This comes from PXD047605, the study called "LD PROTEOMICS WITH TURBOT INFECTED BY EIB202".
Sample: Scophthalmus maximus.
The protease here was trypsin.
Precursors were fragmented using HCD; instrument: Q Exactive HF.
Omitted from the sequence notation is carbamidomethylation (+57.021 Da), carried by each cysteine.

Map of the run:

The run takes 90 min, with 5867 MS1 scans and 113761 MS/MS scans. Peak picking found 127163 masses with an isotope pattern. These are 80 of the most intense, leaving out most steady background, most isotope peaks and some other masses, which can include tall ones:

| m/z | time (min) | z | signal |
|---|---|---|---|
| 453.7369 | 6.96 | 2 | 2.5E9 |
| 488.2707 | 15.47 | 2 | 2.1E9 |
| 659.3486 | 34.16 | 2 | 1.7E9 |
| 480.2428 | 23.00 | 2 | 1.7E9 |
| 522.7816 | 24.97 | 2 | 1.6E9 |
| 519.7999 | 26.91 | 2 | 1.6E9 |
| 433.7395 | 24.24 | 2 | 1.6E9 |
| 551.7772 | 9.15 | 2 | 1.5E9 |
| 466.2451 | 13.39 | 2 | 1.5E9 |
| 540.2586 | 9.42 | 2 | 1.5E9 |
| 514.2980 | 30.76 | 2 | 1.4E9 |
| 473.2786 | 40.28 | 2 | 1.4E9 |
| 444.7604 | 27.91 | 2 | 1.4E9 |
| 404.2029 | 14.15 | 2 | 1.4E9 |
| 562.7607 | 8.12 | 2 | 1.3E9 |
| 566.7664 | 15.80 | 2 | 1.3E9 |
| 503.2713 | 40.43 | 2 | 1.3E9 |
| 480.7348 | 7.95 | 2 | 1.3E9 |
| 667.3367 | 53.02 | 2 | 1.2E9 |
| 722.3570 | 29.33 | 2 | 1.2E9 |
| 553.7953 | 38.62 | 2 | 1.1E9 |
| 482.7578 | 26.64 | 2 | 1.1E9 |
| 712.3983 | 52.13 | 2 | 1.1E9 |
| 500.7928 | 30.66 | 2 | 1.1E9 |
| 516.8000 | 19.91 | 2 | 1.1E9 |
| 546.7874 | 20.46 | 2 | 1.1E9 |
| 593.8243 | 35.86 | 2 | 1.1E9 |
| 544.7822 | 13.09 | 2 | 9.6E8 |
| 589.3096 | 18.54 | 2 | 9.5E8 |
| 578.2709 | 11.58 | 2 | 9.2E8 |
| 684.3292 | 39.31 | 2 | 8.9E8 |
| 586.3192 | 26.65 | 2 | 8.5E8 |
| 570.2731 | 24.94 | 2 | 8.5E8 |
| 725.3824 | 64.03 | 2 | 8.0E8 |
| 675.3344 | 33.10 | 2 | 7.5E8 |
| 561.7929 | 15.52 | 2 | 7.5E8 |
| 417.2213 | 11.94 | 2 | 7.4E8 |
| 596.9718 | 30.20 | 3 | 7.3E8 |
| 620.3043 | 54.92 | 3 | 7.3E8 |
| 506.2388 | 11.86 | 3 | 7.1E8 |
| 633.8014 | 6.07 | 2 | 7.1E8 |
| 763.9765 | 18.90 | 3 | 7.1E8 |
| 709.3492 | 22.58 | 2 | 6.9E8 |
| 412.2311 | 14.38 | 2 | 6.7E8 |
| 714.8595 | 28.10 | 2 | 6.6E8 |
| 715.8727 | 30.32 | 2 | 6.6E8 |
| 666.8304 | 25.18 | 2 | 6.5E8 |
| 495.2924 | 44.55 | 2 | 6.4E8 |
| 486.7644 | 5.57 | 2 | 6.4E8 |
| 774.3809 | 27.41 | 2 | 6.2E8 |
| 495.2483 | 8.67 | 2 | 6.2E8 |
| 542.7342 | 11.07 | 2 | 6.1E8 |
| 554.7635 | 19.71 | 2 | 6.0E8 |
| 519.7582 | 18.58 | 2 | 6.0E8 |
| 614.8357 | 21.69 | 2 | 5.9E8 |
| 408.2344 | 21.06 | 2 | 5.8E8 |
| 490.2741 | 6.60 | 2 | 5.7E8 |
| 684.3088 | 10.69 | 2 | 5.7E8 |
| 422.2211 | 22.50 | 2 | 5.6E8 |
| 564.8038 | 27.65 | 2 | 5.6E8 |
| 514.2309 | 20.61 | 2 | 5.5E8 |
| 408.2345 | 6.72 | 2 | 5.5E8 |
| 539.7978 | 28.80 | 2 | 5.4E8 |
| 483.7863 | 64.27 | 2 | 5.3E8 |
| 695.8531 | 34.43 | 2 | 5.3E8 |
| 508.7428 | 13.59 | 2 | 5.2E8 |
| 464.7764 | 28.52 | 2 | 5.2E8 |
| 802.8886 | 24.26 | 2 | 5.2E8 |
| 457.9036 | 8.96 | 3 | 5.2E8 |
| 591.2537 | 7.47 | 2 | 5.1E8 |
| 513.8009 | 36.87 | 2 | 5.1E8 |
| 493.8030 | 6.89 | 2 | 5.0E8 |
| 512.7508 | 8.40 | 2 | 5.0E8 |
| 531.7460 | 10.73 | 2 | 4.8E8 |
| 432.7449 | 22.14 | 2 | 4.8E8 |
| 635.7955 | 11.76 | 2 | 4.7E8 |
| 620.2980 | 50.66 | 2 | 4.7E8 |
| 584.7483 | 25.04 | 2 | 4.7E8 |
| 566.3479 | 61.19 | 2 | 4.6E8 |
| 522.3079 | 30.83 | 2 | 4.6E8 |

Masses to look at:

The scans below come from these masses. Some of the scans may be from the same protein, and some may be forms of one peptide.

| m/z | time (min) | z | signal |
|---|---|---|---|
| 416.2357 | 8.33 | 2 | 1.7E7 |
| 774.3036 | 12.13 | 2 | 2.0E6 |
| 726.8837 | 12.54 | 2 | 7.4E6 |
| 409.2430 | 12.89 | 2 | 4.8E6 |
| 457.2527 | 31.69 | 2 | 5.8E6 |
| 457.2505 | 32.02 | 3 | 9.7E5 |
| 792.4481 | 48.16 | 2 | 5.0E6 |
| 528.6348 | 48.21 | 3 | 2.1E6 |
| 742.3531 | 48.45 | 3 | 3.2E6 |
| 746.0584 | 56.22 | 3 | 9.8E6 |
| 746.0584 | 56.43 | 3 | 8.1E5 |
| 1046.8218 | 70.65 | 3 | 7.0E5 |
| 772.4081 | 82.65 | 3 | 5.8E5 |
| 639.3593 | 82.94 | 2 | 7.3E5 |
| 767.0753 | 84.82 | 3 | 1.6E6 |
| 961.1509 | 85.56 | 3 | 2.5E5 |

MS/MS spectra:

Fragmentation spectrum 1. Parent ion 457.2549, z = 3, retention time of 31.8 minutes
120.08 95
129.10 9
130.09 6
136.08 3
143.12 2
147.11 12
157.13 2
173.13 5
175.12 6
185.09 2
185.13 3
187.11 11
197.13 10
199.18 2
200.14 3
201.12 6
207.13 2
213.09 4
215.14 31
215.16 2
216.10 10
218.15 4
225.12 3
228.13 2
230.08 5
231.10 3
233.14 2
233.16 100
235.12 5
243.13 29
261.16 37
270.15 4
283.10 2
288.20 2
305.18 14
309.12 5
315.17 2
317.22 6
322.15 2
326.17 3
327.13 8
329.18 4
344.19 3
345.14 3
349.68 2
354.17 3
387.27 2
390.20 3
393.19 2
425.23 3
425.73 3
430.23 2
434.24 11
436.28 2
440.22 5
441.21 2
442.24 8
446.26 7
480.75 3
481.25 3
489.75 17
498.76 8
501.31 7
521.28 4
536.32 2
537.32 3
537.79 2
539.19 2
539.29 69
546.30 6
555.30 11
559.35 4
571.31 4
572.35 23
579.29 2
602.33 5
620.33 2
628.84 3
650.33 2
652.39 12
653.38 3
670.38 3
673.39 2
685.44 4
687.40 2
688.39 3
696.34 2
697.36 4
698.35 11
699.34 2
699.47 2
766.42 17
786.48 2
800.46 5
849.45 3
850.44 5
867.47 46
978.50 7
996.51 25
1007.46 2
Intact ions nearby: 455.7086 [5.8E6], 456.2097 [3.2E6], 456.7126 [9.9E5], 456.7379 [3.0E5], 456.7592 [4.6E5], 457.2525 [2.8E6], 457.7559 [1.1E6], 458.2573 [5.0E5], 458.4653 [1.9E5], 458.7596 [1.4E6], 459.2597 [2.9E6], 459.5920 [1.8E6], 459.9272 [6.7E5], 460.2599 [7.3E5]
Sequences that fit:
1) LFLETNLPHSAK (0.99)
Source protein: Nucleolar protein 56 (SMAX5B_014230, A0A2U9BGP3)
Peaks accounted for:
120.08	imm F
129.10	y1-H2O
130.09	y1-NH3
147.11	y1
200.14	y2-H2O
201.12	y2-NH3
207.13	internal PH-CO
213.09	internal ET-H2O
215.14	internal LE-CO
216.10	internal TN
218.15	y2
225.12	internal LE-H2O
228.13	internal NL
231.10	internal ET
233.16	a2
235.12	internal PH
243.13	internal LE
261.16	b2
270.15	y5 2+
305.18	y3
322.15	internal PHS
327.13	internal ETN-H2O
329.18	internal TNL
345.14	internal ETN
390.20	internal FLE
393.19	internal PHSA
425.23	y8-H2O 2+
434.24	y8 2+
442.24	y4
489.75	y9-H2O 2+
498.76	y9 2+
521.28	y5-H2O
539.29	y5
546.30	y10-H2O 2+
555.30	y10 2+
628.84	y11 2+
766.42	y7
849.45	y8-H2O
850.44	y8-NH3
867.47	y8
978.50	y9-H2O
996.51	y9

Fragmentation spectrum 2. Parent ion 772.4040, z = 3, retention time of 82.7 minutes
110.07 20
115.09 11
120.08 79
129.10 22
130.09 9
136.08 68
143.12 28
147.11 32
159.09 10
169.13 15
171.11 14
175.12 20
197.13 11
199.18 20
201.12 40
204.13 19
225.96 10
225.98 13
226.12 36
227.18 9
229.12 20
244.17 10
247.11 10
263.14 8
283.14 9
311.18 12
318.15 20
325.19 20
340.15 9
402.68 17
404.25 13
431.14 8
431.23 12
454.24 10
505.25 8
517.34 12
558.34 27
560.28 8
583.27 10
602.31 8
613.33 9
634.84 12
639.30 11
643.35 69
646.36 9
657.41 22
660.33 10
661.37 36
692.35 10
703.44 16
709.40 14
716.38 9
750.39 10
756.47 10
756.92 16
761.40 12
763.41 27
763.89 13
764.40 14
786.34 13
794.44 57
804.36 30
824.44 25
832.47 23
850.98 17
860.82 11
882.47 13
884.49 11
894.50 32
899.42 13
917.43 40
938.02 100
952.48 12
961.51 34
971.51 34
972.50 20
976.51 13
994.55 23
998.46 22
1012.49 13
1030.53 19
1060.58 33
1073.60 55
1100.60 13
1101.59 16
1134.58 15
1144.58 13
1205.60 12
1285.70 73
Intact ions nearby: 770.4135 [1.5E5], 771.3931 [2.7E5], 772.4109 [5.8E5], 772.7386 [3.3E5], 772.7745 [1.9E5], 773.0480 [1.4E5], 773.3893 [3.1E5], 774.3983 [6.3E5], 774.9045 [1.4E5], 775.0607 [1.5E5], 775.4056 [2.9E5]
Sequences that fit:
1) EVEEIGM(ox)LLPQVEESVLSIGK (0.99)
Source protein: Nucleolar protein 56 (SMAX5B_014230, A0A2U9BGP3)
Peaks accounted for:
129.10	y1-H2O
130.09	y1-NH3
147.11	y1
201.12	a2
204.13	y2
229.12	b2
318.15	internal IGM(ox)
325.19	internal PQV
340.15	b3-H2O
404.25	y4
517.34	y5
634.84	y12-NH3 2+
639.30	b6-H2O
643.35	y12 2+
703.44	y7
786.34	b7-H2O
804.36	b7
899.42	b8-H2O
917.43	b8
1060.58	y10
1285.70	y12
Looks chimeric with: EPMIGVNQELAYFYPELFR (3+, m/z 772.72): y1 175.12, y5 661.37, y6 824.44, b9 998.46, y9 1205.60

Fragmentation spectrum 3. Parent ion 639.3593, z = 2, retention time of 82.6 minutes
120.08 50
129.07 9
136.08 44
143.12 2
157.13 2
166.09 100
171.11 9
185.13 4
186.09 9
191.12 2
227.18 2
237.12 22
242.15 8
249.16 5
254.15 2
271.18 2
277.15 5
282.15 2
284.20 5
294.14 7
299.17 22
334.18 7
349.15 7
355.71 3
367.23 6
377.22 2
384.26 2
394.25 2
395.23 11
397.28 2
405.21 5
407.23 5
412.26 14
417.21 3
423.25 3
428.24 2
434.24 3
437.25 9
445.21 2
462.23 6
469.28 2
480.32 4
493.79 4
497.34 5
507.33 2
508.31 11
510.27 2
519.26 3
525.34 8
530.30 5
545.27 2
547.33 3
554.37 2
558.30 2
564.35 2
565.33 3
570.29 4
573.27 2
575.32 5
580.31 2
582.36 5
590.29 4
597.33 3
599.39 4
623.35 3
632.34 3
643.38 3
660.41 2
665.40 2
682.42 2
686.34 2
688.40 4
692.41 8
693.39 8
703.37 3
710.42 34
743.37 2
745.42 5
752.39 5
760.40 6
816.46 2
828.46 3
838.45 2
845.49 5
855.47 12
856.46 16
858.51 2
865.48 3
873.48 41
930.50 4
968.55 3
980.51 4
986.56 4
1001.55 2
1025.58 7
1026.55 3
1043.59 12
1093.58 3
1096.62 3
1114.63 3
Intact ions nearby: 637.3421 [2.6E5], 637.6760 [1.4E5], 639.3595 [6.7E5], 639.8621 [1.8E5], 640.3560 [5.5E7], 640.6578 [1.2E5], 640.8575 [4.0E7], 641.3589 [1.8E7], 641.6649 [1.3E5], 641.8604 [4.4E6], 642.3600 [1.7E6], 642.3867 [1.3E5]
Sequences that fit: unknown

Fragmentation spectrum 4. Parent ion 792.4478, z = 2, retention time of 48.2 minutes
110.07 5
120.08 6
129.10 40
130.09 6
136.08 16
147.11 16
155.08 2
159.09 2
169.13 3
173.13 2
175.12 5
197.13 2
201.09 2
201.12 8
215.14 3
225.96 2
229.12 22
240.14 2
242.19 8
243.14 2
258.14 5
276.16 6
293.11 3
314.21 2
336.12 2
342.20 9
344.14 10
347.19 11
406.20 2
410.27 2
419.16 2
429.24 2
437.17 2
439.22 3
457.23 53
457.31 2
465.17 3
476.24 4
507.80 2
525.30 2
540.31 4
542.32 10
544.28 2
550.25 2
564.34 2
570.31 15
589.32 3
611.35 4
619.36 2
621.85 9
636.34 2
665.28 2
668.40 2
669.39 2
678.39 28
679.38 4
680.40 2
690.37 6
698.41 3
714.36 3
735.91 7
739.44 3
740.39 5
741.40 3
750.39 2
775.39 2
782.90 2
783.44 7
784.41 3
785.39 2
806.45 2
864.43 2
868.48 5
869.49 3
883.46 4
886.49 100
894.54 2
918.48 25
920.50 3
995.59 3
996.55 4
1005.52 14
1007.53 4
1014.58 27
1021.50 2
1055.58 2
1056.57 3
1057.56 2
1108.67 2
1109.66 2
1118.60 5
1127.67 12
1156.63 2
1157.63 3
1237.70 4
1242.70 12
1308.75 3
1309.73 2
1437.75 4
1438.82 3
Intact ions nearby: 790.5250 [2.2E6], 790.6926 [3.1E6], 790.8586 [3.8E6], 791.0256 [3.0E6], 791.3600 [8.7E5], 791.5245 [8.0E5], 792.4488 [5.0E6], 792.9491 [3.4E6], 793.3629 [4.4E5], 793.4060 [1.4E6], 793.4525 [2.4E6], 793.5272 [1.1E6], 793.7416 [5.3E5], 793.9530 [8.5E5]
Sequences that fit:
1) LDIDLKPVTLEAEK (0.99)
Source protein: Endoplasmic reticulum-Golgi intermediate compartment protein (ergic3, A0A8D2ZK32)
Peaks accounted for:
129.10	y1-H2O
130.09	y1-NH3
147.11	y1
169.13	internal PV-CO
197.13	internal PV
201.09	internal EA
201.12	a2
215.14	internal TL
229.12	b2
242.19	internal LK
243.14	internal LE
258.14	y2-H2O
276.16	y2
314.21	a3
342.20	b3
344.14	internal DID
347.19	y3
429.24	a4
439.22	b4-H2O
457.23	b4
476.24	y4
507.80	y9 2+
540.31	internal PVTLE
542.32	a5
564.34	y10 2+
570.31	b5
589.32	y5
611.35	internal PVTLEA
619.36	b11 2+
621.85	y11 2+
669.39	y12-H2O 2+
678.39	y12 2+
680.40	b6-H2O
690.37	y6
698.41	b6
735.91	y13 2+
783.44	p-H2O 2+
868.48	y8-H2O
886.49	y8
894.54	b8
995.59	b9
1014.58	y9
1108.67	b10
1109.66	y10-H2O
1127.67	y10
1237.70	b11
1242.70	y11
1308.75	b12

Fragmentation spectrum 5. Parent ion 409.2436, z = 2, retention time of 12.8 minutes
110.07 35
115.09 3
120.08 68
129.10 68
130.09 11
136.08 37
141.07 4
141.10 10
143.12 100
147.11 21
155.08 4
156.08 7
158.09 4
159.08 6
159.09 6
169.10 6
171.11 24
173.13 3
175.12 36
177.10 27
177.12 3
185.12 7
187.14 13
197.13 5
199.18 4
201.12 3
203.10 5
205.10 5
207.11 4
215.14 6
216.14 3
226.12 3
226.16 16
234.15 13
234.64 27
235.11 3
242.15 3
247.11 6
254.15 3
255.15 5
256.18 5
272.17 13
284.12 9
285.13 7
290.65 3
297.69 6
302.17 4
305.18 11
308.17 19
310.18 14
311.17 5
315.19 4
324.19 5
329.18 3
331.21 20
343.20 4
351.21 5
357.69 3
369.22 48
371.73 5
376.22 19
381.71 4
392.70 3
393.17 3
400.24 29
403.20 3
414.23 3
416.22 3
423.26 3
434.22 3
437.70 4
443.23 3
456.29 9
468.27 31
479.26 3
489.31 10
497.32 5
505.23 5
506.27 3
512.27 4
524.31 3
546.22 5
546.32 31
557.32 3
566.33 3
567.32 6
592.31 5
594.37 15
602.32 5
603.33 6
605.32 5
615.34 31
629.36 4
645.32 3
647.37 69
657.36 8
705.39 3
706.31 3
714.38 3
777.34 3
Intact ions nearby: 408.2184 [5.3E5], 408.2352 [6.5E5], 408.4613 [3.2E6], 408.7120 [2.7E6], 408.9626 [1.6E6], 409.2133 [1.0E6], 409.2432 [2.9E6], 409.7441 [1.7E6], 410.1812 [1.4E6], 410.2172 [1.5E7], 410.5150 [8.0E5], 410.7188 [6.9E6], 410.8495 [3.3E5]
Sequences that fit:
1) GLTGLAASK (0.99)
Source protein: Nucleolar protein 56 (SMAX5B_014230, A0A2U9BGP3)
Peaks accounted for:
129.10	y1-H2O
130.09	y1-NH3
143.12	a2
147.11	y1
171.11	b2
216.14	y2-H2O
234.15	y2
242.15	internal GLA
254.15	b3-H2O
305.18	y3
311.17	b4-H2O
315.19	y7-H2O 2+
324.19	y7 2+
329.18	b4
343.20	internal TGLA
371.73	y8-H2O 2+
376.22	y4
400.24	p-H2O 2+
489.31	y5
546.32	y6
566.33	b7-H2O
629.36	y7-H2O
647.37	y7
Looks chimeric with: PADFDKEAYPKPPR (4+, m/z 408.46): b2 169.10, y1 175.12, y2 272.17, b3 284.12, y3 369.22, y4 497.32, y5 594.37

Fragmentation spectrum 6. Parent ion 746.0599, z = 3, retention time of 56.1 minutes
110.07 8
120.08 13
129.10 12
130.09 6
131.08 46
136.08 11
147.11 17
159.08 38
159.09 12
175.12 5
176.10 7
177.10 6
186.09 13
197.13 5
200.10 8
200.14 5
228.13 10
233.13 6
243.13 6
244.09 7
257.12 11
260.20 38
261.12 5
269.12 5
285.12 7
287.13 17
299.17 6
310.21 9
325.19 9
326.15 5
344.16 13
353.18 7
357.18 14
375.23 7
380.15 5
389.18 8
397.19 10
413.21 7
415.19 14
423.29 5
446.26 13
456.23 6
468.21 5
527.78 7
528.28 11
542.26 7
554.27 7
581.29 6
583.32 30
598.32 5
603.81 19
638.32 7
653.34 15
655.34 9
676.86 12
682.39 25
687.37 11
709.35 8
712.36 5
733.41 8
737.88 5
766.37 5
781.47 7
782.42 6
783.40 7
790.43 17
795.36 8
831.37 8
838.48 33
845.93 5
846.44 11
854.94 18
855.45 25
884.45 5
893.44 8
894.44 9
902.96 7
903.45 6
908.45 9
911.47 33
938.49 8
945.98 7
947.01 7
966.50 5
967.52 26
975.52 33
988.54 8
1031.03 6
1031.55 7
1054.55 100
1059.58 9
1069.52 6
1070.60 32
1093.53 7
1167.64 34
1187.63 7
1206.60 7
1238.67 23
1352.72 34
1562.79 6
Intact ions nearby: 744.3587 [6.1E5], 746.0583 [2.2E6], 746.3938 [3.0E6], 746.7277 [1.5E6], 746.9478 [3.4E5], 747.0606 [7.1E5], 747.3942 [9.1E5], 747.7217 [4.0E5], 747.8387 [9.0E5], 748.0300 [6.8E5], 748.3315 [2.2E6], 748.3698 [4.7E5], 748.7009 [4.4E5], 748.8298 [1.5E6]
Sequences that fit:
1) SAQGALENINAISEGVVHADLK (0.99)
Source protein: Nucleolar protein 56 (SMAX5B_014230, A0A2U9BGP3)
Peaks accounted for:
110.07	imm H
129.10	y1-H2O
130.09	y1-NH3
131.08	a2
147.11	y1
159.08	b2
186.09	internal QG
200.10	internal AQ
200.14	internal NI-CO
228.13	internal NI
243.13	internal LE
244.09	internal EN
257.12	internal AQG
260.20	y2
269.12	b3-H2O
287.13	b3
299.17	internal INA
326.15	b4-H2O
344.16	b4
357.18	internal LEN
375.23	y3
397.19	b5-H2O
413.21	internal NINA
415.19	b5
446.26	y4
527.78	y10 2+
528.28	b6
583.32	y5
676.86	y13 2+
682.39	y6
733.41	y14 2+
781.47	y7
790.43	y15 2+
838.48	y8
846.44	y16-NH3 2+
854.94	y16 2+
855.45	y16 2+ iso1
884.45	b9
902.96	y17-NH3 2+
938.49	y18-NH3 2+
947.01	y18 2+
967.52	y9
975.52	y19 2+
1031.03	y20-NH3 2+
1054.55	y10
1069.52	b11
1167.64	y11
1238.67	y12
1352.72	y13

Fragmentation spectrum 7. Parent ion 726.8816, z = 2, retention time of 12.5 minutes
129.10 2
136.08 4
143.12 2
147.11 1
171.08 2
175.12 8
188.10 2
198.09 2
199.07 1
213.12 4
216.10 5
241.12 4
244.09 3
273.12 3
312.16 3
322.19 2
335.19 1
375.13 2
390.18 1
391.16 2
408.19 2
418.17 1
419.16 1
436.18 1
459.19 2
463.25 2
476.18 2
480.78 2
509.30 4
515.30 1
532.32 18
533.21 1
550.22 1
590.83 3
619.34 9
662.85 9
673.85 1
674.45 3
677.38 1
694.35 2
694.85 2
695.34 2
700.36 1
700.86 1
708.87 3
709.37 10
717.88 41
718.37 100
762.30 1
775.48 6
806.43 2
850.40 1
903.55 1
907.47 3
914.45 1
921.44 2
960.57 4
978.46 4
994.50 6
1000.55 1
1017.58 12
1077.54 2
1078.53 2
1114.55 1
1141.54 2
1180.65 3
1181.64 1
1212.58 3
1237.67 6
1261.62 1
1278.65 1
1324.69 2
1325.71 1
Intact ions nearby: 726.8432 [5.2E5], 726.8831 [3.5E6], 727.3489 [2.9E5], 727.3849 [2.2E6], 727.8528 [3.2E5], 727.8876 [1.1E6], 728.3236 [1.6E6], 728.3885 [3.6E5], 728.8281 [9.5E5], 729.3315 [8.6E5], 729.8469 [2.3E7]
Sequences that fit:
1) QSLCRVKMQFR (0.50)
Source protein: SH3 and PX domain-containing protein 2A (F2P81_010714, A0A6A4T1D8), if the peptide is right
Peaks accounted for:
175.12	y1
188.10	a2
198.09	b2-H2O
199.07	b2-NH3
216.10	b2
312.16	b3-NH3
322.19	y2
619.34	y9 2+
662.85	y10 2+
709.37	y5
717.88	p-H2O 2+
718.37	p-NH3 2+
1114.55	b9-NH3
1237.67	y9
1261.62	b10-NH3
1278.65	b10
1324.69	y10

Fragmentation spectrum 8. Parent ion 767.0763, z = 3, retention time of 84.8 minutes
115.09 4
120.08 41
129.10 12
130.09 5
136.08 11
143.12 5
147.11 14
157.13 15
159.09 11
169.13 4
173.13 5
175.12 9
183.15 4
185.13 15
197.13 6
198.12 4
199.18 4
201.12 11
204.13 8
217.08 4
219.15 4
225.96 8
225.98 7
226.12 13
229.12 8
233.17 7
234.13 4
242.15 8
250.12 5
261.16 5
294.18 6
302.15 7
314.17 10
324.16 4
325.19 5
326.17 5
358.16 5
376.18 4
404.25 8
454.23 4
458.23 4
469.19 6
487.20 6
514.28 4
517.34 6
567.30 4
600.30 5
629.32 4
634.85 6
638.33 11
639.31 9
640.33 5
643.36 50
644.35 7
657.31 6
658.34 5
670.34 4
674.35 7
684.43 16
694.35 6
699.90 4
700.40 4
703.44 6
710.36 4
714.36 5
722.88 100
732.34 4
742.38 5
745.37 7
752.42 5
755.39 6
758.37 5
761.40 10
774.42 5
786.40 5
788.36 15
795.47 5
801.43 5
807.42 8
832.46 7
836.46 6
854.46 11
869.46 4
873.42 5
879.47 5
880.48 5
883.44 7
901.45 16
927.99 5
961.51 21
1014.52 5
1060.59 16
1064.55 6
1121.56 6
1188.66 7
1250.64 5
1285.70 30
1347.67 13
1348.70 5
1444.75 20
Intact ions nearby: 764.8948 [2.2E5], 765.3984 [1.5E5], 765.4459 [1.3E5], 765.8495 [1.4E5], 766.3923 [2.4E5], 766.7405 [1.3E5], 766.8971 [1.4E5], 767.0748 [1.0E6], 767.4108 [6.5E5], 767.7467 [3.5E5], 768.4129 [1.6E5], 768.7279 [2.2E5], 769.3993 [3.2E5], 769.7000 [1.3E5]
Compared with scan 2, the neutral mass is about 15.98 Da lighter. The peaks in common include that scan's y1, y2, y4, y5, y7, y10, y12 and y12 2+. Moved by the same mass: that scan's b7 to 788.36.
Sequences that fit:
1) EVEEIGMLLPQVEESVLSIGK (0.99)
Source protein: Nucleolar protein 56 (SMAX5B_014230, A0A2U9BGP3)
Peaks accounted for:
129.10	y1-H2O
130.09	y1-NH3
147.11	y1
201.12	a2
204.13	y2
229.12	b2
302.15	internal IGM
325.19	internal PQV
358.16	b3
404.25	y4
454.23	internal PQVE
469.19	b4-H2O
487.20	b4
517.34	y5
600.30	b5
629.32	a6
634.85	y12-NH3 2+
639.31	b6-H2O
643.36	y12 2+
657.31	b6
699.90	y13 2+
703.44	y7
761.40	p-NH3 3+
788.36	b7
883.44	b8-H2O
961.51	y9
1014.52	b9
1060.59	y10
1188.66	y11
1285.70	y12

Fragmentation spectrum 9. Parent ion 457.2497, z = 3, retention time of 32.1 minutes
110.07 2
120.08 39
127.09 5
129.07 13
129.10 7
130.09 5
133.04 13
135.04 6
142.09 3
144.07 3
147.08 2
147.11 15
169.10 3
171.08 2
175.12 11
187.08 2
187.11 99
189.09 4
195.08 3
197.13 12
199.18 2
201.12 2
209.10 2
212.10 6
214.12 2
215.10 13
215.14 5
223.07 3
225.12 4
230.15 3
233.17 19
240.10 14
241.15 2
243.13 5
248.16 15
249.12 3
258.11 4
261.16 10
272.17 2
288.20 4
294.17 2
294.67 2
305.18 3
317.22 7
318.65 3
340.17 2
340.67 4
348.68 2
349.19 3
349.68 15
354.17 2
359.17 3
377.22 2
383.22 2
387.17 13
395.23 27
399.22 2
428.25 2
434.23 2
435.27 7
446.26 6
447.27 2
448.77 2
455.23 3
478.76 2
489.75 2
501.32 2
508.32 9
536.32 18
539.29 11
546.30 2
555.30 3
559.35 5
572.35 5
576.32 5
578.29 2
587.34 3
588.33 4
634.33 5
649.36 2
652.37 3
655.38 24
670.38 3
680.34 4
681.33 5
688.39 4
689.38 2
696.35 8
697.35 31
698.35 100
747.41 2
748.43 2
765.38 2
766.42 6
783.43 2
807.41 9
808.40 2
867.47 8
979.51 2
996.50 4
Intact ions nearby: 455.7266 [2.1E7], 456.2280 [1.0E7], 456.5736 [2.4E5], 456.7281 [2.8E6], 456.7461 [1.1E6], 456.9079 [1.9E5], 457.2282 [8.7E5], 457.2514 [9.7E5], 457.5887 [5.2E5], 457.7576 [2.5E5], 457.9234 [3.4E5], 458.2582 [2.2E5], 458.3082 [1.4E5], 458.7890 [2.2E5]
Same precursor as scan 1 and at about the same time. Recurring here: scan 1's y1, y3, y5, y7, y8, y8 2+, y9 and y10 2+.
Sequences that fit:
1) LFLETNLPHSAK (0.90)
Source protein: Nucleolar protein 56 (SMAX5B_014230, A0A2U9BGP3)
Peaks accounted for:
110.07	imm H
120.08	imm F
129.10	y1-H2O
130.09	y1-NH3
147.11	y1
201.12	y2-NH3
233.17	a2
261.16	b2
305.18	y3
434.23	y8 2+
489.75	y9-H2O 2+
539.29	y5
546.30	y10-H2O 2+
555.30	y10 2+
652.37	y6
766.42	y7
867.47	y8
996.50	y9

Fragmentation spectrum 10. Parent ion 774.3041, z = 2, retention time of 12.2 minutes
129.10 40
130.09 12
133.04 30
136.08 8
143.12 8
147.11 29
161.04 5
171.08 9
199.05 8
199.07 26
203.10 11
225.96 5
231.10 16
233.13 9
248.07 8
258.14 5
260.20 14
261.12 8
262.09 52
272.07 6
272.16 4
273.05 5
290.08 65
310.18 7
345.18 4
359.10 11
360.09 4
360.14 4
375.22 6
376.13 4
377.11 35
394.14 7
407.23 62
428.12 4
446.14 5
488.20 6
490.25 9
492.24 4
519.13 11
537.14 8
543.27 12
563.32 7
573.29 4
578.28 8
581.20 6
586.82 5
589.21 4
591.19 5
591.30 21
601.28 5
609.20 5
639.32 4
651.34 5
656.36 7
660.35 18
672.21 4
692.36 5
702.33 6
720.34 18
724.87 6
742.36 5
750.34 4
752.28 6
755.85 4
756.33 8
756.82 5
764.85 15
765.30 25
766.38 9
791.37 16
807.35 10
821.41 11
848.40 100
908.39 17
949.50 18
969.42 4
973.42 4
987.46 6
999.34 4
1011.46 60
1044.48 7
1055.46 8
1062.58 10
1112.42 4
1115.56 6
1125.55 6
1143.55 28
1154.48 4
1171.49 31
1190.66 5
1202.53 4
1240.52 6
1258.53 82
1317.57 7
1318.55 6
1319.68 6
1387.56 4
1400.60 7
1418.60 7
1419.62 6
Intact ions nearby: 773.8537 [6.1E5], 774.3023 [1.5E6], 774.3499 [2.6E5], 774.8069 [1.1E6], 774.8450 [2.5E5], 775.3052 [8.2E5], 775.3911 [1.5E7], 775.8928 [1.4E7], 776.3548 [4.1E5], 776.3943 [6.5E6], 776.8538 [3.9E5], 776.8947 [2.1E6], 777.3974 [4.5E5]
Sequences that fit:
1) CESCYGAETDDLK (0.99)
Source protein: Endoplasmic reticulum-Golgi intermediate compartment protein (ergic3, A0A8D2ZK32)
Peaks accounted for:
129.10	y1-H2O
130.09	y1-NH3
133.04	a1
136.08	imm Y
147.11	y1
203.10	internal ET-CO
231.10	internal ET
248.07	internal SC
260.20	y2
262.09	a2
272.07	b2-H2O
290.08	b2
359.10	b3-H2O
375.22	y3
377.11	b3
490.25	y4
519.13	b4-H2O
537.14	b4
573.29	y5-H2O
591.30	y5
702.33	y6-H2O
720.34	y6
765.30	p-H2O 2+
791.37	y7
848.40	y8
1011.46	y9
1154.48	y10-NH3
1171.49	y10
1240.52	y11-H2O
1258.53	y11
1387.56	y12

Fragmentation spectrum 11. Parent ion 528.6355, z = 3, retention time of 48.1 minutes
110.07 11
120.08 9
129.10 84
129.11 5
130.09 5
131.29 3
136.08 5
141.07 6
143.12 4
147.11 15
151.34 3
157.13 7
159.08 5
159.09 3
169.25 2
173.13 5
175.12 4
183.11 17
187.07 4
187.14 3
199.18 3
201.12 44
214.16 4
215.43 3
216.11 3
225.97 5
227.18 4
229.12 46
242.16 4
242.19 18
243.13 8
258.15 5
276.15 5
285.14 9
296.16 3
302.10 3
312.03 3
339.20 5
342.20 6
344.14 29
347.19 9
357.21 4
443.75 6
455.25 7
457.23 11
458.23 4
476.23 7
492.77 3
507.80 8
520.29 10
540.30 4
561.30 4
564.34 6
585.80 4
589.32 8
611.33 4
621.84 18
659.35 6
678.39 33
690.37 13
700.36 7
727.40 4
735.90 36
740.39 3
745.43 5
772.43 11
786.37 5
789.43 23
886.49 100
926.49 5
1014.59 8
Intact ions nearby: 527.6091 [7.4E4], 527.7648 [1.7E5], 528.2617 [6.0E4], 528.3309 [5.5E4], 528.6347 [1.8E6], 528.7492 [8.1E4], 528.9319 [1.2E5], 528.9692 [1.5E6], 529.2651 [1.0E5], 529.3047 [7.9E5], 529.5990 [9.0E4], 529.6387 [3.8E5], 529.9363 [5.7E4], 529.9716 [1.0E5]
Same neutral mass as scan 4, at another charge and at about the same time. Recurring here: that scan's y6, y8, y9, y9 2+, y10 2+, y11 2+, y12 2+ and y13 2+.
Sequences that fit:
1) LDIDLKPVTLEAEK (0.99)
Source protein: Endoplasmic reticulum-Golgi intermediate compartment protein (ergic3, A0A8D2ZK32)
Peaks accounted for:
129.10	y1-H2O
130.09	y1-NH3
147.11	y1
201.12	a2
229.12	b2
242.19	internal LK
243.13	internal LE
258.15	y2-H2O
276.15	y2
342.20	b3
344.14	internal DID
347.19	y3
357.21	internal DLK
443.75	y8 2+
457.23	b4
458.23	y4-H2O
476.23	y4
507.80	y9 2+
540.30	internal PVTLE
564.34	y10 2+
589.32	y5
621.84	y11 2+
678.39	y12 2+
690.37	y6
727.40	y13-NH3 2+
735.90	y13 2+
789.43	y7
886.49	y8
1014.59	y9

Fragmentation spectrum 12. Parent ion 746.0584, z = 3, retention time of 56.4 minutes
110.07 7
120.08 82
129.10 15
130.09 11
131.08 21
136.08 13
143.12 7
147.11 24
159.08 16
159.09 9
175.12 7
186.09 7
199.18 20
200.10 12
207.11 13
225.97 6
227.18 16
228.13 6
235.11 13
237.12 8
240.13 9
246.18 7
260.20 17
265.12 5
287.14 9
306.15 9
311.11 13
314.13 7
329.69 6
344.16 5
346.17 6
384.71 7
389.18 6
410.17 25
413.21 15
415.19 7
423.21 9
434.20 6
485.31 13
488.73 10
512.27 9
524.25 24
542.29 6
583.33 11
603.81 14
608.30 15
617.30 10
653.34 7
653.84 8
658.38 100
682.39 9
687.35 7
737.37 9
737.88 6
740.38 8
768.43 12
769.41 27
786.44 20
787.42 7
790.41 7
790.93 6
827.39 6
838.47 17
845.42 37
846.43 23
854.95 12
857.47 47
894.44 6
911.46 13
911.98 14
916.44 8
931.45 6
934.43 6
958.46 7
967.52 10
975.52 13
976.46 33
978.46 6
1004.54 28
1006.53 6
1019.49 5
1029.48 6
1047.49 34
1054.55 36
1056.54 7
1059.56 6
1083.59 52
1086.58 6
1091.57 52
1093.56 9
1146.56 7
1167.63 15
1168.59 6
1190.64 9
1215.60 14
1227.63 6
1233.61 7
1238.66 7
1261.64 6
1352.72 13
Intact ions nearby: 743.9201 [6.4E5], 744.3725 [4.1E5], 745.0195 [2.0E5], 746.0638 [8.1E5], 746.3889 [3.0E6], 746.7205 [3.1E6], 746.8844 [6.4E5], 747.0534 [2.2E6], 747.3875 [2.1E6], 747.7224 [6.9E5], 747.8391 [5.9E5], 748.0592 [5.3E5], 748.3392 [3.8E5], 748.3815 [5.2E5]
The same precursor as scan 6 and at about the same time. The peaks in common include scan 6's y9, y10, y11, y12, y13, y15 2+, y16 2+ and y19 2+.
Sequences that fit:
1) SAQGALENINAISEGVVHADLK (0.99)
Source protein: Nucleolar protein 56 (SMAX5B_014230, A0A2U9BGP3)
Peaks accounted for:
110.07	imm H
129.10	y1-H2O
130.09	y1-NH3
131.08	a2
147.11	y1
159.08	b2
260.20	y2
287.14	b3
344.16	b4
415.19	b5
583.33	y5
682.39	y6
740.38	p-NH3 3+
790.41	y15 2+
838.47	y8
846.43	y16-NH3 2+
854.95	y16 2+
967.52	y9
975.52	y19 2+
1054.55	y10
1167.63	y11
1238.66	y12
1352.72	y13

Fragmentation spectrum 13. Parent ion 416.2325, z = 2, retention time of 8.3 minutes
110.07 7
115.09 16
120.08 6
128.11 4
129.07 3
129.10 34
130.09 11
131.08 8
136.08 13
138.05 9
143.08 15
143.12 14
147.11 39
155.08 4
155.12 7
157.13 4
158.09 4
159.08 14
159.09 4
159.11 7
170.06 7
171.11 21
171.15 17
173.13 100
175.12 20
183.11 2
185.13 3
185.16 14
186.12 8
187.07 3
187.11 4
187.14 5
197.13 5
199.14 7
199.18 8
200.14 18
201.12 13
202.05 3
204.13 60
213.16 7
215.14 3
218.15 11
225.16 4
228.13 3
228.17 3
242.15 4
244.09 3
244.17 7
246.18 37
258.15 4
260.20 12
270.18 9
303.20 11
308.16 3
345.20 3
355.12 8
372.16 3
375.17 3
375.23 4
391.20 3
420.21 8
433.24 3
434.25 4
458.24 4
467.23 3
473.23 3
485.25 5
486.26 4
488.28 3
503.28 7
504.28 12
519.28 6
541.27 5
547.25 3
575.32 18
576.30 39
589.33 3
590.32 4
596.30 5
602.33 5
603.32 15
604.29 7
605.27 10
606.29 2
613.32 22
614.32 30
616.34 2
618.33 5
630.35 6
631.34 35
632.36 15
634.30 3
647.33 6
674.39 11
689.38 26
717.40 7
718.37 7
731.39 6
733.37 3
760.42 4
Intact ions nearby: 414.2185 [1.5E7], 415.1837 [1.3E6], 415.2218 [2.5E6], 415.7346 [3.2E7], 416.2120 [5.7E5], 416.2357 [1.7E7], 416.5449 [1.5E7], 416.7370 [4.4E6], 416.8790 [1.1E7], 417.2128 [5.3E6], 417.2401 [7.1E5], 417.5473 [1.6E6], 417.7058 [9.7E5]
Sequences that fit:
1) AALGVSDAK (0.98)
Source protein: Nucleolar protein 56 (SMAX5B_014230, A0A2U9BGP3)
Peaks accounted for:
115.09	a2
129.10	y1-H2O
130.09	y1-NH3
143.08	b2
147.11	y1
200.14	y2-H2O
201.12	y2-NH3
218.15	y2
228.17	a3
242.15	internal ALG
270.18	internal LGV
345.20	y7 2+
420.21	y4
519.28	y5
576.30	y6
596.30	b7-H2O
614.32	b7
689.38	y7
760.42	y8

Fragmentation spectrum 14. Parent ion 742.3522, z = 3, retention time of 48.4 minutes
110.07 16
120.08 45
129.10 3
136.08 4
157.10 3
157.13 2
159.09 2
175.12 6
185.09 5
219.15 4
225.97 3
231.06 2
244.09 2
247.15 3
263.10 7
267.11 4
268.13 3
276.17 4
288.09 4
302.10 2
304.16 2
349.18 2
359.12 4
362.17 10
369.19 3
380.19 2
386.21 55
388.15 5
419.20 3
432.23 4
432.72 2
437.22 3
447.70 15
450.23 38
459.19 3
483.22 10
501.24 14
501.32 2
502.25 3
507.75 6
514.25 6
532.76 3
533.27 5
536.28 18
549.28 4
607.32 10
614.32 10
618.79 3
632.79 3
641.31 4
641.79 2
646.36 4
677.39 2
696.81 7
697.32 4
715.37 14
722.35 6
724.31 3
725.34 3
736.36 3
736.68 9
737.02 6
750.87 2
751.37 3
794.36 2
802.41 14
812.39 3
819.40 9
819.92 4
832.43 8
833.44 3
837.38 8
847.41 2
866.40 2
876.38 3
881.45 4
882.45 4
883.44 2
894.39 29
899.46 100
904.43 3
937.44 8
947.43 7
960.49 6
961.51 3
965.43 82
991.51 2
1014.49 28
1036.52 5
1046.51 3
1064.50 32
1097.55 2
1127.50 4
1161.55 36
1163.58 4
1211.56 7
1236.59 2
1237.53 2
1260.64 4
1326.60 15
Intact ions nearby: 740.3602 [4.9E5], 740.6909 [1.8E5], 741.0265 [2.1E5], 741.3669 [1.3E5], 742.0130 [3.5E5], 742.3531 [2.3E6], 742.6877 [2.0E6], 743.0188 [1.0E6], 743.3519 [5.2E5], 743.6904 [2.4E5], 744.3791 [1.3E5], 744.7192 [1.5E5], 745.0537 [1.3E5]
Sequences that fit:
1) HELGVADDGAVFDPSTLDPNR (0.99)
Source protein: Endoplasmic reticulum-Golgi intermediate compartment protein (ergic3, A0A8D2ZK32)
Peaks accounted for:
110.07	imm H
120.08	imm F
129.10	internal GV-CO
157.10	internal GV
175.12	y1
185.09	internal PS
219.15	internal VF-CO
231.06	internal DD
244.09	internal DGA
247.15	internal VF
263.10	internal FD
267.11	b2
288.09	internal DDG
302.10	internal ADD
304.16	b6 2+
349.18	y6-H2O 2+
359.12	internal ADDG
362.17	internal VFD
369.19	y3-NH3
380.19	b3
386.21	y3
419.20	b8 2+
437.22	b4
447.70	b9 2+
450.23	y8 2+
483.22	b10 2+
501.24	y4
507.75	y9 2+
514.25	internal PSTLD
532.76	b11 2+
536.28	b5
607.32	b6
614.32	y5
715.37	y6
722.35	b7
736.36	p-H2O 3+
736.68	p-NH3 3+
802.41	y7
837.38	b8
866.40	a9
876.38	b9-H2O
881.45	y8-H2O
882.45	y8-H2O iso1
894.39	b9
899.46	y8
937.44	a10
947.43	b10-H2O
965.43	b10
1014.49	y9
1046.51	b11-H2O
1064.50	b11
1161.55	y10
1211.56	b12
1260.64	y11
1326.60	b13

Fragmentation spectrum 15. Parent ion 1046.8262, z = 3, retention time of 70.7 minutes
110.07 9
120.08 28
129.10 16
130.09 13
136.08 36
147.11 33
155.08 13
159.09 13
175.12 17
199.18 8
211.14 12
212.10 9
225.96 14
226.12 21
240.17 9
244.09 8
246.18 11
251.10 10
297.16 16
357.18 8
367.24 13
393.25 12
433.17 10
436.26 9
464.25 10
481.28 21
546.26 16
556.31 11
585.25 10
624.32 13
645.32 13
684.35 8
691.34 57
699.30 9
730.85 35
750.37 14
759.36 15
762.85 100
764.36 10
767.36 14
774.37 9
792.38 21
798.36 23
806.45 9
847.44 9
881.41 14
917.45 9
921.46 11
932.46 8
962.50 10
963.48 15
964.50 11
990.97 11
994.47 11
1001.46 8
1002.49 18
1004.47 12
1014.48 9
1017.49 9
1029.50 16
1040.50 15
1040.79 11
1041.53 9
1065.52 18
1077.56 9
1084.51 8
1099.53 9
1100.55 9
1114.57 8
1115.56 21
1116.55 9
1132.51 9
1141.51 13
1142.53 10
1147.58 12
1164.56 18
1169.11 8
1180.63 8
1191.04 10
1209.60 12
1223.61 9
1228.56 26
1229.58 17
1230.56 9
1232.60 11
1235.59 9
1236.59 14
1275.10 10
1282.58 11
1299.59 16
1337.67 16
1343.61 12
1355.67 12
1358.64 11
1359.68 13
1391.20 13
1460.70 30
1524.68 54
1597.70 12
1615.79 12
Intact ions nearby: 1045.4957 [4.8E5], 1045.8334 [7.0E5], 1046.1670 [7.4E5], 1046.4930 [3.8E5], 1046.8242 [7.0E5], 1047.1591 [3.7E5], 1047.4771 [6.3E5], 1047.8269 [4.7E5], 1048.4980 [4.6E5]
Sequences that fit:
1) DYPGIVNPLDGSDVTAPQASM(ox)M(ox)YQYFVK (0.90)
Source protein: Endoplasmic reticulum-Golgi intermediate compartment protein (ergic3, A0A8D2ZK32)
Peaks accounted for:
120.08	imm F
129.10	y1-H2O
130.09	y1-NH3
136.08	imm Y
147.11	y1
246.18	y2
251.10	a2
297.16	internal APQ
367.24	internal PGIV
393.25	y3
433.17	b4
481.28	internal PGIVN
546.26	b5
556.31	y4
585.25	internal PLDGSD
645.32	b6
730.85	y12-CH4SO 2+
759.36	b7
762.85	y12 2+
798.36	y13 2+
847.44	y6
994.47	y7
1141.51	y8
1299.59	y10
1343.61	b13
1524.68	y12

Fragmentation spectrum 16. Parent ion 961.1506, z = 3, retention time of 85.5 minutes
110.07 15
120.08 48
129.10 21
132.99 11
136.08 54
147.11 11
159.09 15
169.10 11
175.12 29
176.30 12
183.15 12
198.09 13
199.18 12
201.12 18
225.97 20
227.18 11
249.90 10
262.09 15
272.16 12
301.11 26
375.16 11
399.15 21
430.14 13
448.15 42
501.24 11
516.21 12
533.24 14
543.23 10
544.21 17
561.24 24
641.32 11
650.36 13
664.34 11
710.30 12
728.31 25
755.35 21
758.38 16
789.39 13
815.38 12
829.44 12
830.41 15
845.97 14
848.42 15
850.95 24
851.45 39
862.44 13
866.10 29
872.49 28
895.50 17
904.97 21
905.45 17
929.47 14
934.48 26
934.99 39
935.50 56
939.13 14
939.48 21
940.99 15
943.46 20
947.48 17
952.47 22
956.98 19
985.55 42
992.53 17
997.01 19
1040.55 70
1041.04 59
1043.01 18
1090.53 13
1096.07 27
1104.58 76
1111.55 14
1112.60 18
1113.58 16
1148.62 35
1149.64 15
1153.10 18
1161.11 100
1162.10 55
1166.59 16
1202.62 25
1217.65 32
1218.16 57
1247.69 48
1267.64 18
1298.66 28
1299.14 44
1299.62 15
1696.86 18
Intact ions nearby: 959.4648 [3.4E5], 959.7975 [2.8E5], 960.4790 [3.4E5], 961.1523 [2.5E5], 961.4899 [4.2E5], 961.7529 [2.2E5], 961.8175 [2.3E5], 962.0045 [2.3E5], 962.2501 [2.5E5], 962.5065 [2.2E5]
Sequences that fit:
1) ADNM(ox)IIQSIALLDQLDKDINTFSMR (0.99)
Source protein: Nucleolar protein 56 (SMAX5B_014230, A0A2U9BGP3)
Peaks accounted for:
120.08	imm F
175.12	y1
301.11	b3
430.14	b4-H2O
448.15	b4
533.24	a5
543.23	b5-H2O
544.21	b5-NH3
561.24	b5
641.32	y5
755.35	y6
848.42	y14 2+
904.97	y15 2+
940.99	b17-H2O 2+
997.01	y17 2+
1040.55	y18 2+
1096.07	y19-NH3 2+
1104.58	y19 2+
1111.55	y9
1161.11	y20 2+
1217.65	y21 2+
1218.16	y21 2+ iso1

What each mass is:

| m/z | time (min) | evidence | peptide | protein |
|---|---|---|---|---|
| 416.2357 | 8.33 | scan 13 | AALGVSDAK | Nucleolar protein 56 (A0A2U9BGP3) |
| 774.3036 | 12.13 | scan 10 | CESCYGAETDDLK | ergic3 |
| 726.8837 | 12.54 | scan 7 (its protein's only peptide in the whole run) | QSLCRVKMQFR (only a guess) | SH3 and PX domain-containing protein 2A (A0A6A4T1D8), if the peptide is right (rests on one peptide) |
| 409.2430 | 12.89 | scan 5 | GLTGLAASK | Nucleolar protein 56 (A0A2U9BGP3) |
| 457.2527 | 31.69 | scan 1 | LFLETNLPHSAK | Nucleolar protein 56 (A0A2U9BGP3) |
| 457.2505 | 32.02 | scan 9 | LFLETNLPHSAK | Nucleolar protein 56 (A0A2U9BGP3) |
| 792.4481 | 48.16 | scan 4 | LDIDLKPVTLEAEK | ergic3 |
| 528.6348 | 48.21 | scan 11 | LDIDLKPVTLEAEK | ergic3 |
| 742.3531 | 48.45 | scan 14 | HELGVADDGAVFDPSTLDPNR | ergic3 |
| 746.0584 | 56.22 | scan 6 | SAQGALENINAISEGVVHADLK | Nucleolar protein 56 (A0A2U9BGP3) |
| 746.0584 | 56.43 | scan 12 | SAQGALENINAISEGVVHADLK | Nucleolar protein 56 (A0A2U9BGP3) |
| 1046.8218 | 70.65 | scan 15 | DYPGIVNPLDGSDVTAPQASM(ox)M(ox)YQYFVK | ergic3 |
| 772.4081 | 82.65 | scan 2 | EVEEIGM(ox)LLPQVEESVLSIGK | Nucleolar protein 56 (A0A2U9BGP3) |
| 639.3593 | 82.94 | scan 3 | unassigned | - |
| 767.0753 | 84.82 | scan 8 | EVEEIGMLLPQVEESVLSIGK | Nucleolar protein 56 (A0A2U9BGP3) |
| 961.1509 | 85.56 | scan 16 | ADNM(ox)IIQSIALLDQLDKDINTFSMR | Nucleolar protein 56 (A0A2U9BGP3) |

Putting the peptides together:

- Scans 1, 2, 5, 6, 8, 9, 12, 13 and 16: 6 peptides of Nucleolar protein 56 (SMAX5B_014230, A0A2U9BGP3). These scans cover residues 109-129, 144-177, 180-188, 224-232 and 253-277 of its 645 residues.
- Scans 4, 10, 11, 14 and 15: 4 peptides of Endoplasmic reticulum-Golgi intermediate compartment protein (ergic3, A0A8D2ZK32). These scans cover residues 108-155 and 260-287 of its 389 residues.